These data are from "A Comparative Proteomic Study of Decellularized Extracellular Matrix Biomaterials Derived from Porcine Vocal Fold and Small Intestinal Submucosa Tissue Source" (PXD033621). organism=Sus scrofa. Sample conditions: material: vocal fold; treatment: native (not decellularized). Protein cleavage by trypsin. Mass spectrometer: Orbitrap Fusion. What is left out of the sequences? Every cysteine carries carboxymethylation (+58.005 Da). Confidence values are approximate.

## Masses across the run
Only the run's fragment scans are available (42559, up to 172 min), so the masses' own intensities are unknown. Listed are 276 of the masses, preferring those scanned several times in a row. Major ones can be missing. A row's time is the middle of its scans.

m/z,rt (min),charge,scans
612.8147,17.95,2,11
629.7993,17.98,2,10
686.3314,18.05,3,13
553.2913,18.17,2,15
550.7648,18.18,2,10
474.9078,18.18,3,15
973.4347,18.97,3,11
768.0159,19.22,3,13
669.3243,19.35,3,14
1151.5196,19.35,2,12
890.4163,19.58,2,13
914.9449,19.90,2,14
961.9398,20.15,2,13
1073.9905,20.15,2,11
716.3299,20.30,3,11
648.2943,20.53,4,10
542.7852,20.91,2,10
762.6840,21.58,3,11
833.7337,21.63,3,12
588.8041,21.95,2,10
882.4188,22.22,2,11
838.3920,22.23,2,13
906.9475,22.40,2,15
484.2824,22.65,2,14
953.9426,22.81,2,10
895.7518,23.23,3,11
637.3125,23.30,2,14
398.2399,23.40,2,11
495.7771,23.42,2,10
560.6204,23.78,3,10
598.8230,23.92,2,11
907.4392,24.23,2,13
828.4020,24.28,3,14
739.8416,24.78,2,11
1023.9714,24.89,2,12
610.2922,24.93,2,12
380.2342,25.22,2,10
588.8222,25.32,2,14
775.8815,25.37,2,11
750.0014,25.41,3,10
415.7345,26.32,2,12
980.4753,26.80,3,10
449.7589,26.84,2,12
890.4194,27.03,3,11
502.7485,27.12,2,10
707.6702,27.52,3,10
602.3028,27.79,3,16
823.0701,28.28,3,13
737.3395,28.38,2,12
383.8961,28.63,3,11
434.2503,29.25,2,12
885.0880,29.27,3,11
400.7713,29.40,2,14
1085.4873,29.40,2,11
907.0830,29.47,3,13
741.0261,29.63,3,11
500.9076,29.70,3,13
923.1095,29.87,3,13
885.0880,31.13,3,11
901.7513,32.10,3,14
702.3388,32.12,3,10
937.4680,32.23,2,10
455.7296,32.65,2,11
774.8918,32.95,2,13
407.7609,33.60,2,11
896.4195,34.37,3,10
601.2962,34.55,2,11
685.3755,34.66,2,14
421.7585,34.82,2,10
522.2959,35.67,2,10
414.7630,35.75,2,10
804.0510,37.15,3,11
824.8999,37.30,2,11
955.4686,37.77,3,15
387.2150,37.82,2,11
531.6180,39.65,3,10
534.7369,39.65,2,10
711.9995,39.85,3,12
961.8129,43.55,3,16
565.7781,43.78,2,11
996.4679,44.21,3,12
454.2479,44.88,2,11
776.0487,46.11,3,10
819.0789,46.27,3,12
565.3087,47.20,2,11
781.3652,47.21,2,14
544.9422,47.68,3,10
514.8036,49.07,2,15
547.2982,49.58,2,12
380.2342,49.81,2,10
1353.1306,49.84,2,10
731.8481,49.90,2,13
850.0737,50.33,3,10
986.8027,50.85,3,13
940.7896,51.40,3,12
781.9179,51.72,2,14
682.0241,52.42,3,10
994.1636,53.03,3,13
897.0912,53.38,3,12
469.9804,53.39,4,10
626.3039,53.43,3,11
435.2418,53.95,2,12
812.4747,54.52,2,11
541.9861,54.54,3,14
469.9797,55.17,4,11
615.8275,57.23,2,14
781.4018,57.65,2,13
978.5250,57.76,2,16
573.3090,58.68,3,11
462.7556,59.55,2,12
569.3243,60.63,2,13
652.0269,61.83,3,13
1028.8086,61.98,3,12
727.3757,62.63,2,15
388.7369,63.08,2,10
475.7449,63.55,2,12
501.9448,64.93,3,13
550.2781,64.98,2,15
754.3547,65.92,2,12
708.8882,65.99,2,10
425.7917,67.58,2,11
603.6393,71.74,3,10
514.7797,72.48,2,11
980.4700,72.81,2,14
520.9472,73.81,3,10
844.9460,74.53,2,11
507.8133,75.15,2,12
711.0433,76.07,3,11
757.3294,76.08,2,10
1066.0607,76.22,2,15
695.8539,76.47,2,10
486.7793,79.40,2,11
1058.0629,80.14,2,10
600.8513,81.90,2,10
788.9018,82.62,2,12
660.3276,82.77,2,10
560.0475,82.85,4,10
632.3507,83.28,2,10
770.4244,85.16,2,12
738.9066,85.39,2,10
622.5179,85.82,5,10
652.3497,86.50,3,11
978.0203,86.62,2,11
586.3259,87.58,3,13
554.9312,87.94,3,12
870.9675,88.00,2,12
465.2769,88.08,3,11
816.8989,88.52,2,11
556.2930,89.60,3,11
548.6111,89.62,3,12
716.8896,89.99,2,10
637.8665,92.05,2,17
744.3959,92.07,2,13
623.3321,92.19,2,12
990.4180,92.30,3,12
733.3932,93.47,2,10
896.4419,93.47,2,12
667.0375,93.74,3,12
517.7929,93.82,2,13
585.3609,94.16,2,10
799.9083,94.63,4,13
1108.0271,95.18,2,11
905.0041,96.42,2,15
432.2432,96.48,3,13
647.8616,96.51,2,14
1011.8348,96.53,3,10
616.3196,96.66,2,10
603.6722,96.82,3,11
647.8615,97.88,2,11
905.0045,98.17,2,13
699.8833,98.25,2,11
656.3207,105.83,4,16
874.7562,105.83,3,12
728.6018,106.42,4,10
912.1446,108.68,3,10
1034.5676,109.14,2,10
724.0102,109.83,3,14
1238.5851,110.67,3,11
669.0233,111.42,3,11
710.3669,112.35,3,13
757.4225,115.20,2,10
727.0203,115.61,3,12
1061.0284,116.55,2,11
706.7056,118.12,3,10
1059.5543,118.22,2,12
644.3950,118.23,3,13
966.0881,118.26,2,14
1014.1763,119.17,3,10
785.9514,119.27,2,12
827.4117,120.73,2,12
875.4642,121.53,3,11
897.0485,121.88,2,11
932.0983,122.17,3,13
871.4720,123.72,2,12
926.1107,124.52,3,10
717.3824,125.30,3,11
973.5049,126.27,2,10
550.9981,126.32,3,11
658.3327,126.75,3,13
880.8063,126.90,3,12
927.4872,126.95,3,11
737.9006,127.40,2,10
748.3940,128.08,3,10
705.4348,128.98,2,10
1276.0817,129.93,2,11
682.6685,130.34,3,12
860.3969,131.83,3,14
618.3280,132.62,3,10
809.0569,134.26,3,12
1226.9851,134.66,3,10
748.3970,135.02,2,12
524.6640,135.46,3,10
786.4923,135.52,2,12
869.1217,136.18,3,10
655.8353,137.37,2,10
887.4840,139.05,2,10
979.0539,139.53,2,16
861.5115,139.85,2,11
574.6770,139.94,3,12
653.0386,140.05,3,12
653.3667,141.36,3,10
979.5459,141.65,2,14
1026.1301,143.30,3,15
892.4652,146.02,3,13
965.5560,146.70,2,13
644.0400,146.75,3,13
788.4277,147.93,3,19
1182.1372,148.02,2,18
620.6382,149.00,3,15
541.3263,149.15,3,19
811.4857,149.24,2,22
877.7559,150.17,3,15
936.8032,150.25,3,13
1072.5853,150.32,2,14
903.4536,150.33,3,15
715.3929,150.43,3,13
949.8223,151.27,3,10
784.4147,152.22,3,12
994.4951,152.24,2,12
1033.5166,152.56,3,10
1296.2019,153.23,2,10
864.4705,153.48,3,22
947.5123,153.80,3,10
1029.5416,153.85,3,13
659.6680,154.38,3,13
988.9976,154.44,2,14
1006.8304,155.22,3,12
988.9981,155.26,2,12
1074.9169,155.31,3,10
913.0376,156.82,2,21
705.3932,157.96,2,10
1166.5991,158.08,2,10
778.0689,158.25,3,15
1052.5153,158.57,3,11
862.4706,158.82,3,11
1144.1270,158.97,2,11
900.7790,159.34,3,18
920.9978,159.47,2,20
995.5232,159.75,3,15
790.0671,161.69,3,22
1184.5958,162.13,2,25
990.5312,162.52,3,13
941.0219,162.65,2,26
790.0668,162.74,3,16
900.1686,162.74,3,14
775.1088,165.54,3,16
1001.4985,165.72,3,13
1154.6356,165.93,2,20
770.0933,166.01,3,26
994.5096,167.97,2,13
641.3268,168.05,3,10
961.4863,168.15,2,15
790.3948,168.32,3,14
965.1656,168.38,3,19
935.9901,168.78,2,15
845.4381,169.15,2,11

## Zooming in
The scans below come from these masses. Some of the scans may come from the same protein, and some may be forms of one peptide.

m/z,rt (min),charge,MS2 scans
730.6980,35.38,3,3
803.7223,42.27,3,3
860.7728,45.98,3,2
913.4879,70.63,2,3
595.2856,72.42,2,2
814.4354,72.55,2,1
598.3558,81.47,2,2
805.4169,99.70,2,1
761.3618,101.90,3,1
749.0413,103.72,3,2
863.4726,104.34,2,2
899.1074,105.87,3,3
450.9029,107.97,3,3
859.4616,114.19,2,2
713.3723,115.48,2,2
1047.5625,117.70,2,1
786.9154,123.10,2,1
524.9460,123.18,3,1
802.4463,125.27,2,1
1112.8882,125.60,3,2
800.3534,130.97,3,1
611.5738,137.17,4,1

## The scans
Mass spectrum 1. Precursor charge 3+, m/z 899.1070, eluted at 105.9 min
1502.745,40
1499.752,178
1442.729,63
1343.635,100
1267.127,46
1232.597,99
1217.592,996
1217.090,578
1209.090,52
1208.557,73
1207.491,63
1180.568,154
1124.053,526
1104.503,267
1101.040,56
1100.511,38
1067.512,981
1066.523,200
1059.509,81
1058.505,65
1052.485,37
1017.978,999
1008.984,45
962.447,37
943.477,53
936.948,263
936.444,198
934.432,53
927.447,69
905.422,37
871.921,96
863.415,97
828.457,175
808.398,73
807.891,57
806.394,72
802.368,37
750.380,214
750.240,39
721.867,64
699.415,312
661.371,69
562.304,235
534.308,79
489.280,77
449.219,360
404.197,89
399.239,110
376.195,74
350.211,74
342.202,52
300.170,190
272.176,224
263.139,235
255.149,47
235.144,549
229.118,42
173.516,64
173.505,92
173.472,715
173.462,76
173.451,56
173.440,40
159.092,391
Peak identities: y3 376.195 | y4 489.280 | y6 699.415 | y6++ 350.211 | y7 828.457 | y8 943.477 | y9 1104.503 | y10 1232.597 | y12 1442.729 | y12++ 721.867 | y13 1499.752 | y13++ 750.380 | y14++ 807.891 | y15++ 871.921 | y16++ 936.444 | y17++ 1017.978 | y18++ 1067.512 | y19++ 1124.053 | y20++ 1217.090 | b2 263.139 | b3 449.219 | b4 562.304 | b5 661.371 | b15++ 934.432 | y15-NH3++ 863.415 | y16-H2O++ 927.447 | y18-H2O++ 1058.505 | a2 235.144 | a4 534.308 | int WL-CO 272.176 | int WL 300.170 | int VWL 399.239 | imm. W 159.092 | y14++ isotope 808.398 | y16++ isotope 936.948 | y20++ isotope 1217.592
Proposed peptide: YVWLVYEQDGPLKCDEPILSNR
How sure: confident
Could also be: none found
Probably mixed in: VELLYNPAFCSLATAK, 2+, precursor 899.46. Ions: b2 229.118 | b3 342.202 | y10 1066.523 | y11 1180.568 | y12 1343.635

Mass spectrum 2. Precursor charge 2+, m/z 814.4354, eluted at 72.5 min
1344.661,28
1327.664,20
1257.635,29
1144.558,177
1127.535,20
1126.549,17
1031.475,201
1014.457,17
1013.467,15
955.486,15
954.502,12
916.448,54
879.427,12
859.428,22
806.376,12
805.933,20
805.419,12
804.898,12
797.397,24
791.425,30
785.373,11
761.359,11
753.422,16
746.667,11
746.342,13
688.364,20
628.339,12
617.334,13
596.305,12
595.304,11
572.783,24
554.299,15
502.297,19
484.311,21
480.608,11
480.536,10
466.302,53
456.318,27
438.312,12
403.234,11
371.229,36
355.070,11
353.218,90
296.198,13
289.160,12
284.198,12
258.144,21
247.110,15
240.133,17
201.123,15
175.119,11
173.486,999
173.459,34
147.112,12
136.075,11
Peak identities: y1 147.112 | y3 403.234 | y4 502.297 | y5 617.334 | y6 688.364 | y8 859.428 | y9 916.448 | y10 1031.475 | y11 1144.558 | y11++ 572.783 | y12 1257.635 | y13 1344.661 | b3 284.198 | b4 371.229 | b5 484.311 | y2-NH3 258.144 | y7-NH3 785.373 | y10-H2O 1013.467 | y10-NH3 1014.457 | y11-H2O 1126.549 | y11-NH3 1127.535 | y13-NH3 1327.664 | b4-H2O 353.218 | b5-H2O 466.302 | a5 456.318 | parent-H2O++ 805.419 | parent-NH3++ 805.933 | int IS 201.123
Proposed peptide: LGISILN(deam)GGNADVQQK
How sure: confident
Could also be: none found

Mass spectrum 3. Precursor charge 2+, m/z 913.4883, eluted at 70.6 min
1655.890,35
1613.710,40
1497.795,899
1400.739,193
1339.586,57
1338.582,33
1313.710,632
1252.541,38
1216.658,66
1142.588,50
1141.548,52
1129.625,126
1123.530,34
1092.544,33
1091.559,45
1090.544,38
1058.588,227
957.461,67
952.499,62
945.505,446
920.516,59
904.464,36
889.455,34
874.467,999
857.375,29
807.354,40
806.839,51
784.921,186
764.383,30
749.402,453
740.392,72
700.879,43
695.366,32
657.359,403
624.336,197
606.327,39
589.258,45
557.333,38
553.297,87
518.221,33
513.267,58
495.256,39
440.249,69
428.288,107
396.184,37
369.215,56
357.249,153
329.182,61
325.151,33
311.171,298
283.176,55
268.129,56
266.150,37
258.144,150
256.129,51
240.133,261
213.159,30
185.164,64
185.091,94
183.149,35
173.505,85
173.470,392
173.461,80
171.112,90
Peak identities: y3 357.249 | y5 557.333 | y8 874.467 | y9 945.505 | y10 1058.588 | y11 1129.625 | y12 1216.658 | y13 1313.710 | y13++ 657.359 | y14 1400.739 | y14++ 700.879 | y15 1497.795 | y15++ 749.402 | y16++ 784.921 | b2 171.112 | b3 258.144 | b4 329.182 | b6 513.267 | y15-H2O++ 740.392 | b3-H2O 240.133 | b4-H2O 311.171 | b6-H2O 495.256 | int PS 185.091 | int SAP 256.129 | int PSAL 369.215 | int PSALA 440.249 | int PGYAE 518.221 | int PSPSAL 553.297
Proposed peptide: AVSAPSPSALAPGYAEPLK
How sure: confident
Could also be: none found

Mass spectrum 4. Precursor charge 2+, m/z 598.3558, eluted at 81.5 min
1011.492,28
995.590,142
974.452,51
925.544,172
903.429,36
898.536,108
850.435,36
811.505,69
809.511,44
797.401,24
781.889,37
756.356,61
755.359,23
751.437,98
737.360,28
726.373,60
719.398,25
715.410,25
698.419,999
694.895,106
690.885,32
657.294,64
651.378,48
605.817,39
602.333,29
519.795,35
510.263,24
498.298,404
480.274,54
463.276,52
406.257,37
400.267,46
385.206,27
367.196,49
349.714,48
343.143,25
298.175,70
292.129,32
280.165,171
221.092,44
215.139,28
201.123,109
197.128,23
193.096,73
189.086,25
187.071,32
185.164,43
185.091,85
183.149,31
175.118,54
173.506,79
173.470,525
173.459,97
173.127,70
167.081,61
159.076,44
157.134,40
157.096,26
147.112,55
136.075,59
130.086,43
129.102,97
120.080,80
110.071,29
Peak identities: y1 175.118 | y6 698.419 | y6++ 349.714 | y7 811.505 | y7++ 406.257 | y8 898.536 | y9 995.590 | b2 201.123 | b3 298.175 | b4 385.206 | b5 498.298 | b3-H2O 280.165 | b4-H2O 367.196 | a2 173.127 | int SP-CO 157.096 | int SP-H2O 167.081 | int SP 185.091
Proposed peptide: LSPSIPLEALR
How sure: confident
Could also be: none found

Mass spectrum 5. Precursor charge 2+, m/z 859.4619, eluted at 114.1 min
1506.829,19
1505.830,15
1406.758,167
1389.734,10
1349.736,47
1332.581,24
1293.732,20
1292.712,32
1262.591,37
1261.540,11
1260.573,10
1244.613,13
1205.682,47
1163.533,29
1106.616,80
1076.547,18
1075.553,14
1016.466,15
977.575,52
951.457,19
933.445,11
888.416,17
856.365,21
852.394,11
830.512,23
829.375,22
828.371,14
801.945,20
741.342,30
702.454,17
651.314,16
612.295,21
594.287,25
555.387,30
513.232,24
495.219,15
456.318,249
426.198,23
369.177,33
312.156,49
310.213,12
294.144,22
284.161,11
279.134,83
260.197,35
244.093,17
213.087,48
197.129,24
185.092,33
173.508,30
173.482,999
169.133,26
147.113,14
Peak identities: y1 147.113 | y2 260.197 | y4 456.318 | y5 555.387 | y6 702.454 | y7 830.512 | y8 977.575 | y9 1106.616 | y10 1205.682 | y11 1292.712 | y12 1349.736 | y13 1406.758 | y14 1505.830 | y15++ 801.945 | b2 213.087 | b3 312.156 | b4 369.177 | b5 426.198 | b6 513.232 | b7 612.295 | b8 741.342 | b9 888.416 | b10 1016.466 | b11 1163.533 | b12 1262.591 | y13-NH3 1389.734 | b3-H2O 294.144 | b6-H2O 495.219 | b7-H2O 594.287 | b12-H2O 1244.613 | a2 185.092 | a3 284.161 | int PV-CO 169.133 | int PV 197.129 | int PVL 310.213 | y14 isotope 1506.829
Proposed peptide: DPVGGSVEFQFVPVLK
How sure: confident
Could also be: none found

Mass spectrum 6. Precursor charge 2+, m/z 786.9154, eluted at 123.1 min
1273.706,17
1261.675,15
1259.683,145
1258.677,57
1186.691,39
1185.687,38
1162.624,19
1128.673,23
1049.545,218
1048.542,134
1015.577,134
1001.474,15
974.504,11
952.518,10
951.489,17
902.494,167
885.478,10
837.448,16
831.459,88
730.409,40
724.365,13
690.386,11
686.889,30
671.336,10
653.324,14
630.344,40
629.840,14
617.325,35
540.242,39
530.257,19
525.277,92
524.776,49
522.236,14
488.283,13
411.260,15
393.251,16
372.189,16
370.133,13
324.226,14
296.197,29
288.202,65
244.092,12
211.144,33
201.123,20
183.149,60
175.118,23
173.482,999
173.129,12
Peak identities: y1 175.118 | y2 288.202 | y4 488.283 | y5 617.325 | y6 730.409 | y7 831.459 | y8 902.494 | y9 1015.577 | y10 1128.673 | y11 1185.687 | b3 244.092 | b8 671.336 | b5-H2O 370.133 | b7-H2O 540.242 | b8-H2O 653.324 | b9-H2O 724.365 | y11 isotope 1186.691
Proposed peptide: GEGGSGLLATIEEAIR
How sure: confident
Could also be: none found

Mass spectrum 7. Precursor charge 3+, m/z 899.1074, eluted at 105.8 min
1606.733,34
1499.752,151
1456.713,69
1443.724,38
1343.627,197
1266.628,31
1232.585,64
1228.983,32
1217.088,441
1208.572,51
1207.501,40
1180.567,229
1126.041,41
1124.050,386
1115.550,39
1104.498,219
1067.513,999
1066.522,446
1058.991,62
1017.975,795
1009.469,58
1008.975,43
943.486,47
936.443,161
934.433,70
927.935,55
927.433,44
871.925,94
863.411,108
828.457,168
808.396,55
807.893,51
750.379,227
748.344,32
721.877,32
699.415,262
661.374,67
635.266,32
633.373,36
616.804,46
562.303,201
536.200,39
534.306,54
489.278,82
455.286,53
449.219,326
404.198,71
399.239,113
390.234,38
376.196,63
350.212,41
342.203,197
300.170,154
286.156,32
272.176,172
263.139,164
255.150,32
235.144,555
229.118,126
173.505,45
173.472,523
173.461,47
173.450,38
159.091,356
Same precursor as scan 1 and at about the same time. Recurring here: that scan's y13++, y14++, y15++, y16++, y17++, y18++, y19++ and y20++.
Peak identities: y3 376.196 | y4 489.278 | y6 699.415 | y6++ 350.212 | y7 828.457 | y8 943.486 | y9 1104.498 | y10 1232.585 | y10++ 616.804 | y13 1499.752 | y13++ 750.379 | y14++ 807.893 | y15++ 871.925 | y16++ 936.443 | y17++ 1017.975 | y18++ 1067.513 | y19++ 1124.050 | y20++ 1217.088 | y21++ 1266.628 | b2 263.139 | b3 449.219 | b4 562.303 | b5 661.374 | b15++ 934.433 | y15-NH3++ 863.411 | y16-H2O++ 927.433 | y16-NH3++ 927.935 | y17-H2O++ 1008.975 | y17-NH3++ 1009.469 | y18-NH3++ 1058.991 | y20-NH3++ 1208.572 | a2 235.144 | a4 534.306 | a5 633.373 | int WL-CO 272.176 | int VW 286.156 | int WL 300.170 | int VWL 399.239 | int YEQD 536.200 | imm. W 159.091 | y14++ isotope 808.396
Proposed peptide: YVWLVYEQDGPLKCDEPILSNR
How sure: confident
Could also be: none found
Probably mixed in: VELLYNPAFCSLATAK, 2+, precursor 899.46. Ions: b2 229.118 | b3 342.203 | y4 390.234 | b4 455.286 | y10 1066.522 | y11 1180.567 | y12 1343.627 | y13 1456.713

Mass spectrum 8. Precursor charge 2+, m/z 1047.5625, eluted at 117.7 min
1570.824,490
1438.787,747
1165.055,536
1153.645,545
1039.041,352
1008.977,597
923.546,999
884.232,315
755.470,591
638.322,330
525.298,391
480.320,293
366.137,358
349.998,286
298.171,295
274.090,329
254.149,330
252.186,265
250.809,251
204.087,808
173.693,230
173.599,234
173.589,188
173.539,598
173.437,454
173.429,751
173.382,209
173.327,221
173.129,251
Peak identities: y7 755.470 | y9 923.546 | y11 1153.645 | y14 1438.787 | b3 254.149 | b6 525.298 | b7-H2O 638.322 | parent-NH3++ 1039.041
Proposed peptide: GPVVTAMGDLTEPAPLLDLGK
How sure: fairly confident
Could also be: none found

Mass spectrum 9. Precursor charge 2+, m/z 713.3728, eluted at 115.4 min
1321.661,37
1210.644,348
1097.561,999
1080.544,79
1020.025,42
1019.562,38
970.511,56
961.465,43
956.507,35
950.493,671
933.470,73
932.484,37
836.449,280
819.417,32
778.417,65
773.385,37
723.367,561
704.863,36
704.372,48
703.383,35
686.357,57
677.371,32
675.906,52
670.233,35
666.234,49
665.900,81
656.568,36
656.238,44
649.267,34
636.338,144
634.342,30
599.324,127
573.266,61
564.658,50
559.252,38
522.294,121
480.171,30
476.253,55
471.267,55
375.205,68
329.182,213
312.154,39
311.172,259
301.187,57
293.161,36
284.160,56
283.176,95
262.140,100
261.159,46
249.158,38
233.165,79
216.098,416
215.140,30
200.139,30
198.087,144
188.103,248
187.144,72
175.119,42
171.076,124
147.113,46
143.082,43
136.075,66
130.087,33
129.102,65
Peak identities: y1 147.113 | y2 262.140 | y4 522.294 | y5 636.338 | y6 723.367 | y7 836.449 | y8 950.493 | y9 1097.561 | y10 1210.644 | b2 216.098 | b3 329.182 | b4 476.253 | b6 703.383 | y1-H2O 129.102 | y1-NH3 130.087 | y7-NH3 819.417 | y8-H2O 932.484 | y8-NH3 933.470 | y9-NH3 1080.544 | b2-H2O 198.087 | b3-H2O 311.172 | b3-NH3 312.154 | b5-NH3 573.266 | b6-NH3 686.357 | b7-NH3 773.385 | a2 188.103 | a3 301.187 | parent-H2O++ 704.372 | parent-NH3++ 704.863 | int TL-CO 187.144 | int TL 215.140 | int LF-CO 233.165 | int LF 261.159 | int LFN 375.205
Proposed peptide: NTLFNLSNFLDK
How sure: confident
Could also be: none found

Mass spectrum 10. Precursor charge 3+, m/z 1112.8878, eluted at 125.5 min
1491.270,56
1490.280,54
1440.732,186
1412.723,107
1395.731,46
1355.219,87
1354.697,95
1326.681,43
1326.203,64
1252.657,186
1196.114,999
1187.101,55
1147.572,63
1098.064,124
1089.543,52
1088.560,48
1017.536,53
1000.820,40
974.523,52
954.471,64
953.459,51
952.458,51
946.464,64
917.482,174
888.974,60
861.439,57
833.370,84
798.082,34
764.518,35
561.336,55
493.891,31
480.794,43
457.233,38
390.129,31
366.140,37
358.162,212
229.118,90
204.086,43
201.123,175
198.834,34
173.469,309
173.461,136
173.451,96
Peak identities: y5 561.336 | y8 861.439 | y9 974.523 | y10 1088.560 | y13 1395.731 | y17++ 888.974 | y18++ 917.482 | y20++ 1017.536 | y21++ 1098.064 | y22++ 1147.572 | y23++ 1196.114 | y24++ 1252.657 | y25++ 1326.203 | y26++ 1354.697 | y28++ 1440.732 | y29++ 1490.280 | b2 229.118 | b3 358.162 | b4 457.233 | b8 833.370 | b9 946.464 | y21-NH3++ 1089.543 | y23-H2O++ 1187.101 | a2 201.123
Proposed peptide: DIEVGDGFLPVCSLGPGQVGHLNLGQDVSSLR
How sure: confident
Could also be: none found

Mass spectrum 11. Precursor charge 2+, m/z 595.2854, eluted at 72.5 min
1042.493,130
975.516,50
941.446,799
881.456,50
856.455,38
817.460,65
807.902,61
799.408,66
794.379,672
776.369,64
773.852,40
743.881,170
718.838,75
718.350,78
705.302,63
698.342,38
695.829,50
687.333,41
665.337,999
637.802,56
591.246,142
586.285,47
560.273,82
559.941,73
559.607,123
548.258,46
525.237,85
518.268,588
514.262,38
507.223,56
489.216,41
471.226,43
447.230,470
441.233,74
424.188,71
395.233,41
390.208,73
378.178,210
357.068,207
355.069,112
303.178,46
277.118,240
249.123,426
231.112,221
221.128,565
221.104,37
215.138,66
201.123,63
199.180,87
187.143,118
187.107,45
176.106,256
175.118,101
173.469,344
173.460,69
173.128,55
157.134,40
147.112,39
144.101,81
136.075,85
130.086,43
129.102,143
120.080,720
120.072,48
Peak identities: y1 175.118 | y2 303.178 | y3 390.208 | y4 447.230 | y5 518.268 | y6 665.337 | y7 794.379 | y8 941.446 | y8++ 471.226 | y9 1042.493 | b2 249.123 | b4 525.237 | y7-H2O 776.369 | b2-H2O 231.112 | b3-H2O 378.178 | b4-H2O 507.223 | a2 221.128 | parent-H2O++ 586.285 | int FE 277.118 | int FEF 424.188 | imm. F 120.080
Proposed peptide: FTFEFAGSQR
How sure: confident
Could also be: none found

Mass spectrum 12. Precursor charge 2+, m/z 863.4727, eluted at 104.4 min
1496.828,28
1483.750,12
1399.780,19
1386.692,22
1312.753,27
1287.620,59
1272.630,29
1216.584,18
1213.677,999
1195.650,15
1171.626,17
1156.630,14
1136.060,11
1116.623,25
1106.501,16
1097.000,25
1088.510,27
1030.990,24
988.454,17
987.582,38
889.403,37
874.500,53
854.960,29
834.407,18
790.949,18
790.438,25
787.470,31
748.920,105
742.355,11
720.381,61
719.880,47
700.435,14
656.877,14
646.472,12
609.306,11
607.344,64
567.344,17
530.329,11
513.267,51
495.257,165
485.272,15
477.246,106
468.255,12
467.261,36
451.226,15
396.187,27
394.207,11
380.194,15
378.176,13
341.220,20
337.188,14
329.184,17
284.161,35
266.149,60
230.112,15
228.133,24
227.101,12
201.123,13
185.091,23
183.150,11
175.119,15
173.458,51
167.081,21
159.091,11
Peak identities: y1 175.119 | y4 530.329 | y6 700.435 | y7 787.470 | y8 874.500 | y9 987.582 | y10 1116.623 | y11 1213.677 | y11++ 607.344 | y12 1312.753 | y12++ 656.877 | y13 1399.780 | y14 1496.828 | y14++ 748.920 | b3 230.112 | b6 513.267 | y15-H2O++ 790.438 | b5-H2O 396.187 | b6-H2O 495.257 | a6 485.272 | parent-NH3++ 854.960 | int PS-H2O 167.081 | int PS 185.091 | int LS 201.123 | int PE 227.101 | int PSV-H2O 266.149 | int PSV 284.161
Proposed peptide: AGTPSVPELSSGLELLR
How sure: confident
Could also be: none found

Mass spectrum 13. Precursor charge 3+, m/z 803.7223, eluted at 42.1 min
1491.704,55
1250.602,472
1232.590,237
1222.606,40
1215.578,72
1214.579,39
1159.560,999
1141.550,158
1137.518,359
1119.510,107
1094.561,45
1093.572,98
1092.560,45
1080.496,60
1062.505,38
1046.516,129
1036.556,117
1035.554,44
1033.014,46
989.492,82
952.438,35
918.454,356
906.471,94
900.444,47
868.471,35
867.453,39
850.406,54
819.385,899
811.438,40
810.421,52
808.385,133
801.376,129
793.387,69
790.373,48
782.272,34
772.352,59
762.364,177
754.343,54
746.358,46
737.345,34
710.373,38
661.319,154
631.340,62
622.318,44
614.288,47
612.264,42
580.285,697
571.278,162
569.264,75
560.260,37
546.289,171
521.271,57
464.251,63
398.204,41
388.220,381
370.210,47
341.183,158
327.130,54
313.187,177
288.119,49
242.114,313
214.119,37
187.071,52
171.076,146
Peak identities: y4 388.220 | y6 546.289 | y7 661.319 | y8 762.364 | y9 819.385 | y10 918.454 | y11 989.492 | y12 1046.516 | y13 1159.560 | y13++ 580.285 | y23++ 1033.014 | b2 187.071 | b3 288.119 | b7 612.264 | b9 808.385 | b11 952.438 | b12 1080.496 | b13 1137.518 | b14 1250.602 | b17 1491.704 | y4-H2O 370.210 | y10-H2O 900.444 | y13-H2O 1141.550 | y13-H2O++ 571.278 | b4-H2O 327.130 | b9-H2O 790.373 | b13-H2O 1119.510 | b14-H2O 1232.590 | a14 1222.606 | int P(ox)G 171.076 | int P(ox)GA 242.114 | int PVGS 341.183 | int P(ox)GAVG 398.204 | int PP(ox)GPV 464.251 | int PP(ox)GPVG 521.271
Proposed peptide: GETGPP(ox)GPVGSQGLP(ox)GAVGTDGTP(ox)GAK
How sure: leaning
Could also be: none found

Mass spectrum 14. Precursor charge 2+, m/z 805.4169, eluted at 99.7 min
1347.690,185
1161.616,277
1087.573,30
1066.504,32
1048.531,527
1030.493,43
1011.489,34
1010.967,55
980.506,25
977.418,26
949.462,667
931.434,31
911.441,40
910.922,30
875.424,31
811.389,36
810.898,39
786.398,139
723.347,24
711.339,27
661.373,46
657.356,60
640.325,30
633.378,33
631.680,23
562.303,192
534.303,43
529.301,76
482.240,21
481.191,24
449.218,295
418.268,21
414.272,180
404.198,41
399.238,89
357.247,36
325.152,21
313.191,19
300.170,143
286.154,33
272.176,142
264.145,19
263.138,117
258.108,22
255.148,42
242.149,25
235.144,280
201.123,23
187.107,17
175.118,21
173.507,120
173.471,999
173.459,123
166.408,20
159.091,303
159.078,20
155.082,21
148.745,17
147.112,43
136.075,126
Relative to scan 1, the neutral mass is about 1085.48 Da lighter. Shared peaks include scan 1's b2, b3, b4 and b5. Moved by the same mass: scan 1's y10 to 147.112 (y1 here), y12 to 357.247 (y3 here), y13 to 414.272 (y4 here).
Peak identities: y1 147.112 | y3 357.247 | y4 414.272 | y5 529.301 | y6 657.356 | y7 786.398 | y8 949.462 | y9 1048.531 | y10 1161.616 | y11 1347.690 | b2 263.138 | b3 449.218 | b4 562.303 | b5 661.373 | y6-NH3 640.325 | a2 235.144 | a4 534.303 | a5 633.378 | int GP 155.082 | int EQ 258.108 | int WL-CO 272.176 | int VW 286.154 | int WL 300.170 | int VWL 399.238 | imm. Y 136.075 | imm. W 159.091
Proposed peptide: YVWLVYEQDGPLK
How sure: confident
Could also be: none found

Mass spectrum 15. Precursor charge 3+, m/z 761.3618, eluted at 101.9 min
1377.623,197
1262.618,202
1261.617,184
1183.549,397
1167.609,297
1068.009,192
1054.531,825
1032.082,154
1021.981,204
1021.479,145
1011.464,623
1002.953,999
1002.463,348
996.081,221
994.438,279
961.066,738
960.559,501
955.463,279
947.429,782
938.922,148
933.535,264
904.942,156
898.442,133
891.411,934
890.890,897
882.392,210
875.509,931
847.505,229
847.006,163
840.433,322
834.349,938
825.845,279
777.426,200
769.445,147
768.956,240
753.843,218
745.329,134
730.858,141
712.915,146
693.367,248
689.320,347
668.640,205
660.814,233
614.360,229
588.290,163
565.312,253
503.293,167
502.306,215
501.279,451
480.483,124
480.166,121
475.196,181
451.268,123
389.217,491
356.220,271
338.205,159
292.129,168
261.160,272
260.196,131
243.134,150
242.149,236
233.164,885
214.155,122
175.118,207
Peak identities: y1 175.118 | y3 451.268 | y4 565.312 | y5 693.367 | y6 840.433 | y7 955.463 | y9 1183.549 | y10++ 660.814 | y11 1377.623 | y11++ 689.320 | y12++ 753.843 | y13++ 834.349 | y14++ 890.890 | y15++ 947.429 | y16++ 1011.464 | y17++ 1068.009 | b2 261.160 | b3 389.217 | b4 502.306 | y12-NH3++ 745.329 | y13-NH3++ 825.845 | y14-NH3++ 882.392 | y15-NH3++ 938.922 | y16-H2O++ 1002.463 | y16-NH3++ 1002.953 | a2 233.164 | int LQ-CO 214.155 | int LQ 242.149
Proposed peptide: FLQLLCEGHNNDFQNYLR
How sure: confident
Could also be: none found

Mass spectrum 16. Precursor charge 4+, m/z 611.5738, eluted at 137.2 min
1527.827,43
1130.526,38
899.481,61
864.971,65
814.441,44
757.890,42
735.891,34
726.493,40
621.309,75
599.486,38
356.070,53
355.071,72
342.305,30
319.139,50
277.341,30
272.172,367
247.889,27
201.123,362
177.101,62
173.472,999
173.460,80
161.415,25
Peak identities: y2 272.172 | y5 621.309 | y13++ 757.890 | y14++ 814.441 | y16++ 899.481 | a2 201.123 | int GFN 319.139
Proposed peptide: DIGFNVAVLLTNLSEHVPHDPR
How sure: tentative
Could also be: none found

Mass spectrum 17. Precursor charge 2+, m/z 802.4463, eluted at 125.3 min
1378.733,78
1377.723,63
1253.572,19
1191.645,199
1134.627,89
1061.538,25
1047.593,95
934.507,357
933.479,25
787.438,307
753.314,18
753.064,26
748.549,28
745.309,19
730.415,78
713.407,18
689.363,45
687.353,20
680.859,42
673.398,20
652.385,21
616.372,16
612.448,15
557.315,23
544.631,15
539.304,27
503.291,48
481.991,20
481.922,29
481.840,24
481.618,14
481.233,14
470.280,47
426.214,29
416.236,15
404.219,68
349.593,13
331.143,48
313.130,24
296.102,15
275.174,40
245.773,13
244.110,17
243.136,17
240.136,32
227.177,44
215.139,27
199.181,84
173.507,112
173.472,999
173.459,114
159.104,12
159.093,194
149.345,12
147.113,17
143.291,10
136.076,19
Peak identities: y1 147.113 | y3 275.174 | y4 404.219 | y5 503.291 | y6 616.372 | y7 673.398 | y8 730.415 | y9 787.438 | y10 934.507 | y11 1047.593 | y12 1134.627 | y13 1191.645 | y14 1377.723 | y14++ 689.363 | b2 227.177 | b4 470.280 | b5 557.315 | y14-NH3++ 680.859 | b5-H2O 539.304 | b6-H2O 652.385 | a2 199.181 | int WG 244.110 | int WGS-H2O 313.130 | int WGS 331.143 | imm. W 159.093 | y14 isotope 1378.733
Proposed peptide: LLWGSLFGGGLVEGAK
How sure: confident
Could also be: none found

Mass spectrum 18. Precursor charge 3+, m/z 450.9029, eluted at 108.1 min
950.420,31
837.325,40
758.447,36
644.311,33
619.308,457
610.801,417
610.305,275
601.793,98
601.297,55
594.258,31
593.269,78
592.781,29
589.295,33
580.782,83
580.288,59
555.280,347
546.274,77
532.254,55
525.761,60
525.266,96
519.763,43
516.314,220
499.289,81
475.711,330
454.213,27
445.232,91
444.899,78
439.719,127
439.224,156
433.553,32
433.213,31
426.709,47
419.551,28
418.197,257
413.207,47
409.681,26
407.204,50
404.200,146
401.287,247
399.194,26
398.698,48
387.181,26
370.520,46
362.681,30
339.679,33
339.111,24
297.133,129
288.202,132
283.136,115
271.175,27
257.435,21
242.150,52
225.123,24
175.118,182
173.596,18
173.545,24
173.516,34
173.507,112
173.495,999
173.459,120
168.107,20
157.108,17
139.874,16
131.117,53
Peak identities: none made
Proposed peptide: unidentified

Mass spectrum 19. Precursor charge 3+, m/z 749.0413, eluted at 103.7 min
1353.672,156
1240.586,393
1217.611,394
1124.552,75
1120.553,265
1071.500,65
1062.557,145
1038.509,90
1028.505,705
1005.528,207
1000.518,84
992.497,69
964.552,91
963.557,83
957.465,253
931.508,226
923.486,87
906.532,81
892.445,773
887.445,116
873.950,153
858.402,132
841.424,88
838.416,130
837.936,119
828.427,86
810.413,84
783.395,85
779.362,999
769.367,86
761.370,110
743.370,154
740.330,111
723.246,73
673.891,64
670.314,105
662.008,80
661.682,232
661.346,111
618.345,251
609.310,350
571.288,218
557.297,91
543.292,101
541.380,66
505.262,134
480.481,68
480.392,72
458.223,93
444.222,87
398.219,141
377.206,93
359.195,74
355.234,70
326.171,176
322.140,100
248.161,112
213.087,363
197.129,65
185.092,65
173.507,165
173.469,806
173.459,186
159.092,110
Peak identities: y2 248.161 | y3 377.206 | y4 505.262 | y5 618.345 | y6 779.362 | y7 892.445 | y8 1005.528 | y9 1120.553 | y10 1217.611 | y10++ 609.310 | y15++ 887.445 | b5 571.288 | b7 828.427 | b8 957.465 | b9 1028.505 | b11 1240.586 | b12 1353.672 | y3-H2O 359.195 | b7-H2O 810.413 | a5 543.292 | a9 1000.518 | parent-NH3+++ 743.370 | int PD-CO 185.092 | int PD 213.087 | int PDI 326.171 | int KEEA 458.223 | imm. W 159.092
Proposed peptide: GLDWVKEEAPDILCLQETK
How sure: confident
Could also be: none found

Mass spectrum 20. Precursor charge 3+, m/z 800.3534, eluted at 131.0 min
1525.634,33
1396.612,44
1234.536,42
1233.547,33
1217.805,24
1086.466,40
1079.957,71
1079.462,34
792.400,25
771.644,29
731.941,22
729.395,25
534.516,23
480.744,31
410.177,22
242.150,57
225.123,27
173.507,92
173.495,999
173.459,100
Peak identities: y8 1086.466 | y9 1233.547 | y10 1396.612 | y11 1525.634 | y16++ 1079.462 | b2 242.150 | y6-H2O 792.400 | b2-NH3 225.123 | y16++ isotope 1079.957
Proposed peptide: LQMCNLLEYFCDQELQHR
How sure: fairly confident
Could also be: none found

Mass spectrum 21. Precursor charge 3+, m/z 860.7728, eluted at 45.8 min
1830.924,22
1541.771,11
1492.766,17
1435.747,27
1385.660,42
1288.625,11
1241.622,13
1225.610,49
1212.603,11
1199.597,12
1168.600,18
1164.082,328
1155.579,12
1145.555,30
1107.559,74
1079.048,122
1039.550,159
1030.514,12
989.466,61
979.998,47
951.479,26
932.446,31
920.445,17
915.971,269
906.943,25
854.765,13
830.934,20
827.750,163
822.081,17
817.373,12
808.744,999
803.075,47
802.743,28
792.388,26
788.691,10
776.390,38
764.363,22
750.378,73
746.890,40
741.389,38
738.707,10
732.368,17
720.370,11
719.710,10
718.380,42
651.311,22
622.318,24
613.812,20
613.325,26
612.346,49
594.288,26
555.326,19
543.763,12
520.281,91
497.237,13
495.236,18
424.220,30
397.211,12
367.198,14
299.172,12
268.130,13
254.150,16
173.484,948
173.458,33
Peak identities: y5 555.326 | y6 612.346 | y7 741.389 | y10 1039.550 | y10++ 520.281 | y11 1168.600 | y12 1225.610 | y14 1435.747 | y14++ 718.380 | y15 1492.766 | y15++ 746.890 | y17++ 830.934 | y19 1830.924 | y19++ 915.971 | y20++ 951.479 | y21++ 979.998 | y22++ 1030.514 | y23++ 1079.048 | y24++ 1107.559 | y25++ 1164.082 | y25+++ 776.390 | y26++ 1212.603 | y26+++ 808.744 | y27+++ 827.750 | b3 254.150 | b4 367.198 | b5 424.220 | b7 622.318 | b9 750.378 | b11 920.445 | b14 1145.555 | b18 1541.771 | y25-NH3++ 1155.579 | b9-H2O 732.368 | parent-H2O+++ 854.765 | int GPP(ox) 268.130 | int P(ox)GK 299.172 | int PLGE 397.211 | int P(ox)GPTGA 497.237
Proposed peptide: VGPP(ox)GPTGAP(ox)GPAGPLGEP(ox)GKEGPP(ox)GLR
How sure: leaning
Could also be: none found

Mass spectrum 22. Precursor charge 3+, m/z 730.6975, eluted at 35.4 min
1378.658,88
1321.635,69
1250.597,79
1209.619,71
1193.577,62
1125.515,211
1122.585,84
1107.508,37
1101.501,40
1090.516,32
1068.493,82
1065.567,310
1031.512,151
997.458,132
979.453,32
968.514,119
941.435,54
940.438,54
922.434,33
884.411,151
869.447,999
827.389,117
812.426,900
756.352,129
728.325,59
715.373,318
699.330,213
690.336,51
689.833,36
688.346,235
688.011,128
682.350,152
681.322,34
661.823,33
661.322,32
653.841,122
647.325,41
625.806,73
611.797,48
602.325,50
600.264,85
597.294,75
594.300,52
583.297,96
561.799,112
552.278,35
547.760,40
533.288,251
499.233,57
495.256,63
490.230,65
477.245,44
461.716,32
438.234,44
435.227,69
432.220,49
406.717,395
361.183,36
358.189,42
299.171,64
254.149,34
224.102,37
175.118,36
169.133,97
Peak identities: y1 175.118 | y3 361.183 | y4 432.220 | y6 602.325 | y7 715.373 | y7++ 358.189 | y8 812.426 | y8++ 406.717 | y9 869.447 | y9++ 435.227 | y10 968.514 | y11 1065.567 | y11++ 533.288 | y12 1122.585 | y12++ 561.799 | y13 1209.619 | y14++ 653.841 | y15++ 682.350 | y22++ 1031.512 | y22+++ 688.011 | b8 728.325 | b9 827.389 | b10 884.411 | b12 1068.493 | b13 1125.515 | b15 1321.635 | b15++ 661.322 | b16 1378.658 | b16++ 689.833 | b3-H2O 224.102 | b13-H2O 1107.508 | b16-NH3++ 681.322 | int VGP 254.149 | int P(ox)GK 299.171 | int PSGPV 438.234 | int PSGPVG 495.256 | int P(ox)GKDGE 600.264 | b15++ isotope 661.823 | y22+++ isotope 688.346 | b16++ isotope 690.336
Proposed peptide: GAP(ox)GKDGEVGPSGPVGPP(ox)GLAGER
How sure: leaning
Could also be: none found

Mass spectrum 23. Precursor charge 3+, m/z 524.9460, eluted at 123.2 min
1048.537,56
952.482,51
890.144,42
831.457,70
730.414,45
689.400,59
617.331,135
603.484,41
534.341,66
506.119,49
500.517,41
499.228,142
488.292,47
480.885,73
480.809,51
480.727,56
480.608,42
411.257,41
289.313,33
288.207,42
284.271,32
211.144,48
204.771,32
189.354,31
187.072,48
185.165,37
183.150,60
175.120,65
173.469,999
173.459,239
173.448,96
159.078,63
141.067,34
Same neutral mass as scan 6, at another charge and at about the same time. Shared peaks include that scan's y1, y2, y4, y5, y6 and y7.
Peak identities: y1 175.120 | y2 288.207 | y4 488.292 | y5 617.331 | y6 730.414 | y7 831.457 | b2 187.072 | a2 159.078
Proposed peptide: GEGGSGLLATIEEAIR
How sure: fairly confident
Could also be: none found

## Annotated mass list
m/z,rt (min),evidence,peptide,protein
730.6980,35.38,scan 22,GAP(ox)GKDGEVGPSGPVGPP(ox)GLAGER (uncertain),"COL5A2, if the peptide is right"
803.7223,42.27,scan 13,GETGPP(ox)GPVGSQGLP(ox)GAVGTDGTP(ox)GAK (uncertain),"COL5A2, if the peptide is right"
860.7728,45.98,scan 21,VGPP(ox)GPTGAP(ox)GPAGPLGEP(ox)GKEGPP(ox)GLR (uncertain),"COL5A2, if the peptide is right"
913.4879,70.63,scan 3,AVSAPSPSALAPGYAEPLK,Myozenin 3 (A0A8D1JR96)
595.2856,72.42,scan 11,FTFEFAGSQR,Myozenin 3 (A0A8D1JR96)
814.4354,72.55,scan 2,LGISILN(deam)GGNADVQQK,RYR1
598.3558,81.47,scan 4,LSPSIPLEALR,RYR1
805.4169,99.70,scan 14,YVWLVYEQDGPLK,PEBP1
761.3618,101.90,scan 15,FLQLLCEGHNNDFQNYLR,RYR1
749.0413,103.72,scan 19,GLDWVKEEAPDILCLQETK,APEX1
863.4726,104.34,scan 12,AGTPSVPELSSGLELLR,Myozenin 3 (A0A8D1JR96)
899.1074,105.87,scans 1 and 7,YVWLVYEQDGPLKCDEPILSNR,PEBP1
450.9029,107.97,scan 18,not assigned,-
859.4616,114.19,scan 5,DPVGGSVEFQFVPVLK,RYR1
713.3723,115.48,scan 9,NTLFNLSNFLDK,PICALM
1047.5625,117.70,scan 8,GPVVTAMGDLTEPAPLLDLGK,Myozenin 3 (A0A8D1JR96)
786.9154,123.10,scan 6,GEGGSGLLATIEEAIR,RYR1
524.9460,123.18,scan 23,GEGGSGLLATIEEAIR,RYR1
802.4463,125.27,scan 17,LLWGSLFGGGLVEGAK,RYR1
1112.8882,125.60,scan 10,DIEVGDGFLPVCSLGPGQVGHLNLGQDVSSLR,RYR1
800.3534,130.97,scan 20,LQMCNLLEYFCDQELQHR,RYR1
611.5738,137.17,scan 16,DIGFNVAVLLTNLSEHVPHDPR (uncertain),"RYR1, if the peptide is right"

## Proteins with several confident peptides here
- Scans 1, 7 and 14: 2 peptides of Phosphatidylethanolamine-binding protein 1 (PEBP1, A0A8D1IYQ4). These scans cover residues 120-141 of its 187 residues.
- Scans 2, 4, 5, 6, 10, 15, 17, 20 and 23: 8 peptides of Ryanodine receptor 1 (RYR1, P16960). These scans cover residues 1181-1212, 1799-1809, 1829-1844, 1938-1955, 2371-2386, 3795-3810, 3882-3899 and 4353-4368 of its 5035 residues. Scan 16 may belong here too.
- Scans 3, 8, 11 and 12: 4 peptides of Myozenin 3 (A0A8D1JR96). These scans cover residues 25-45, 79-88, 141-159 and 224-240 of its 262 residues.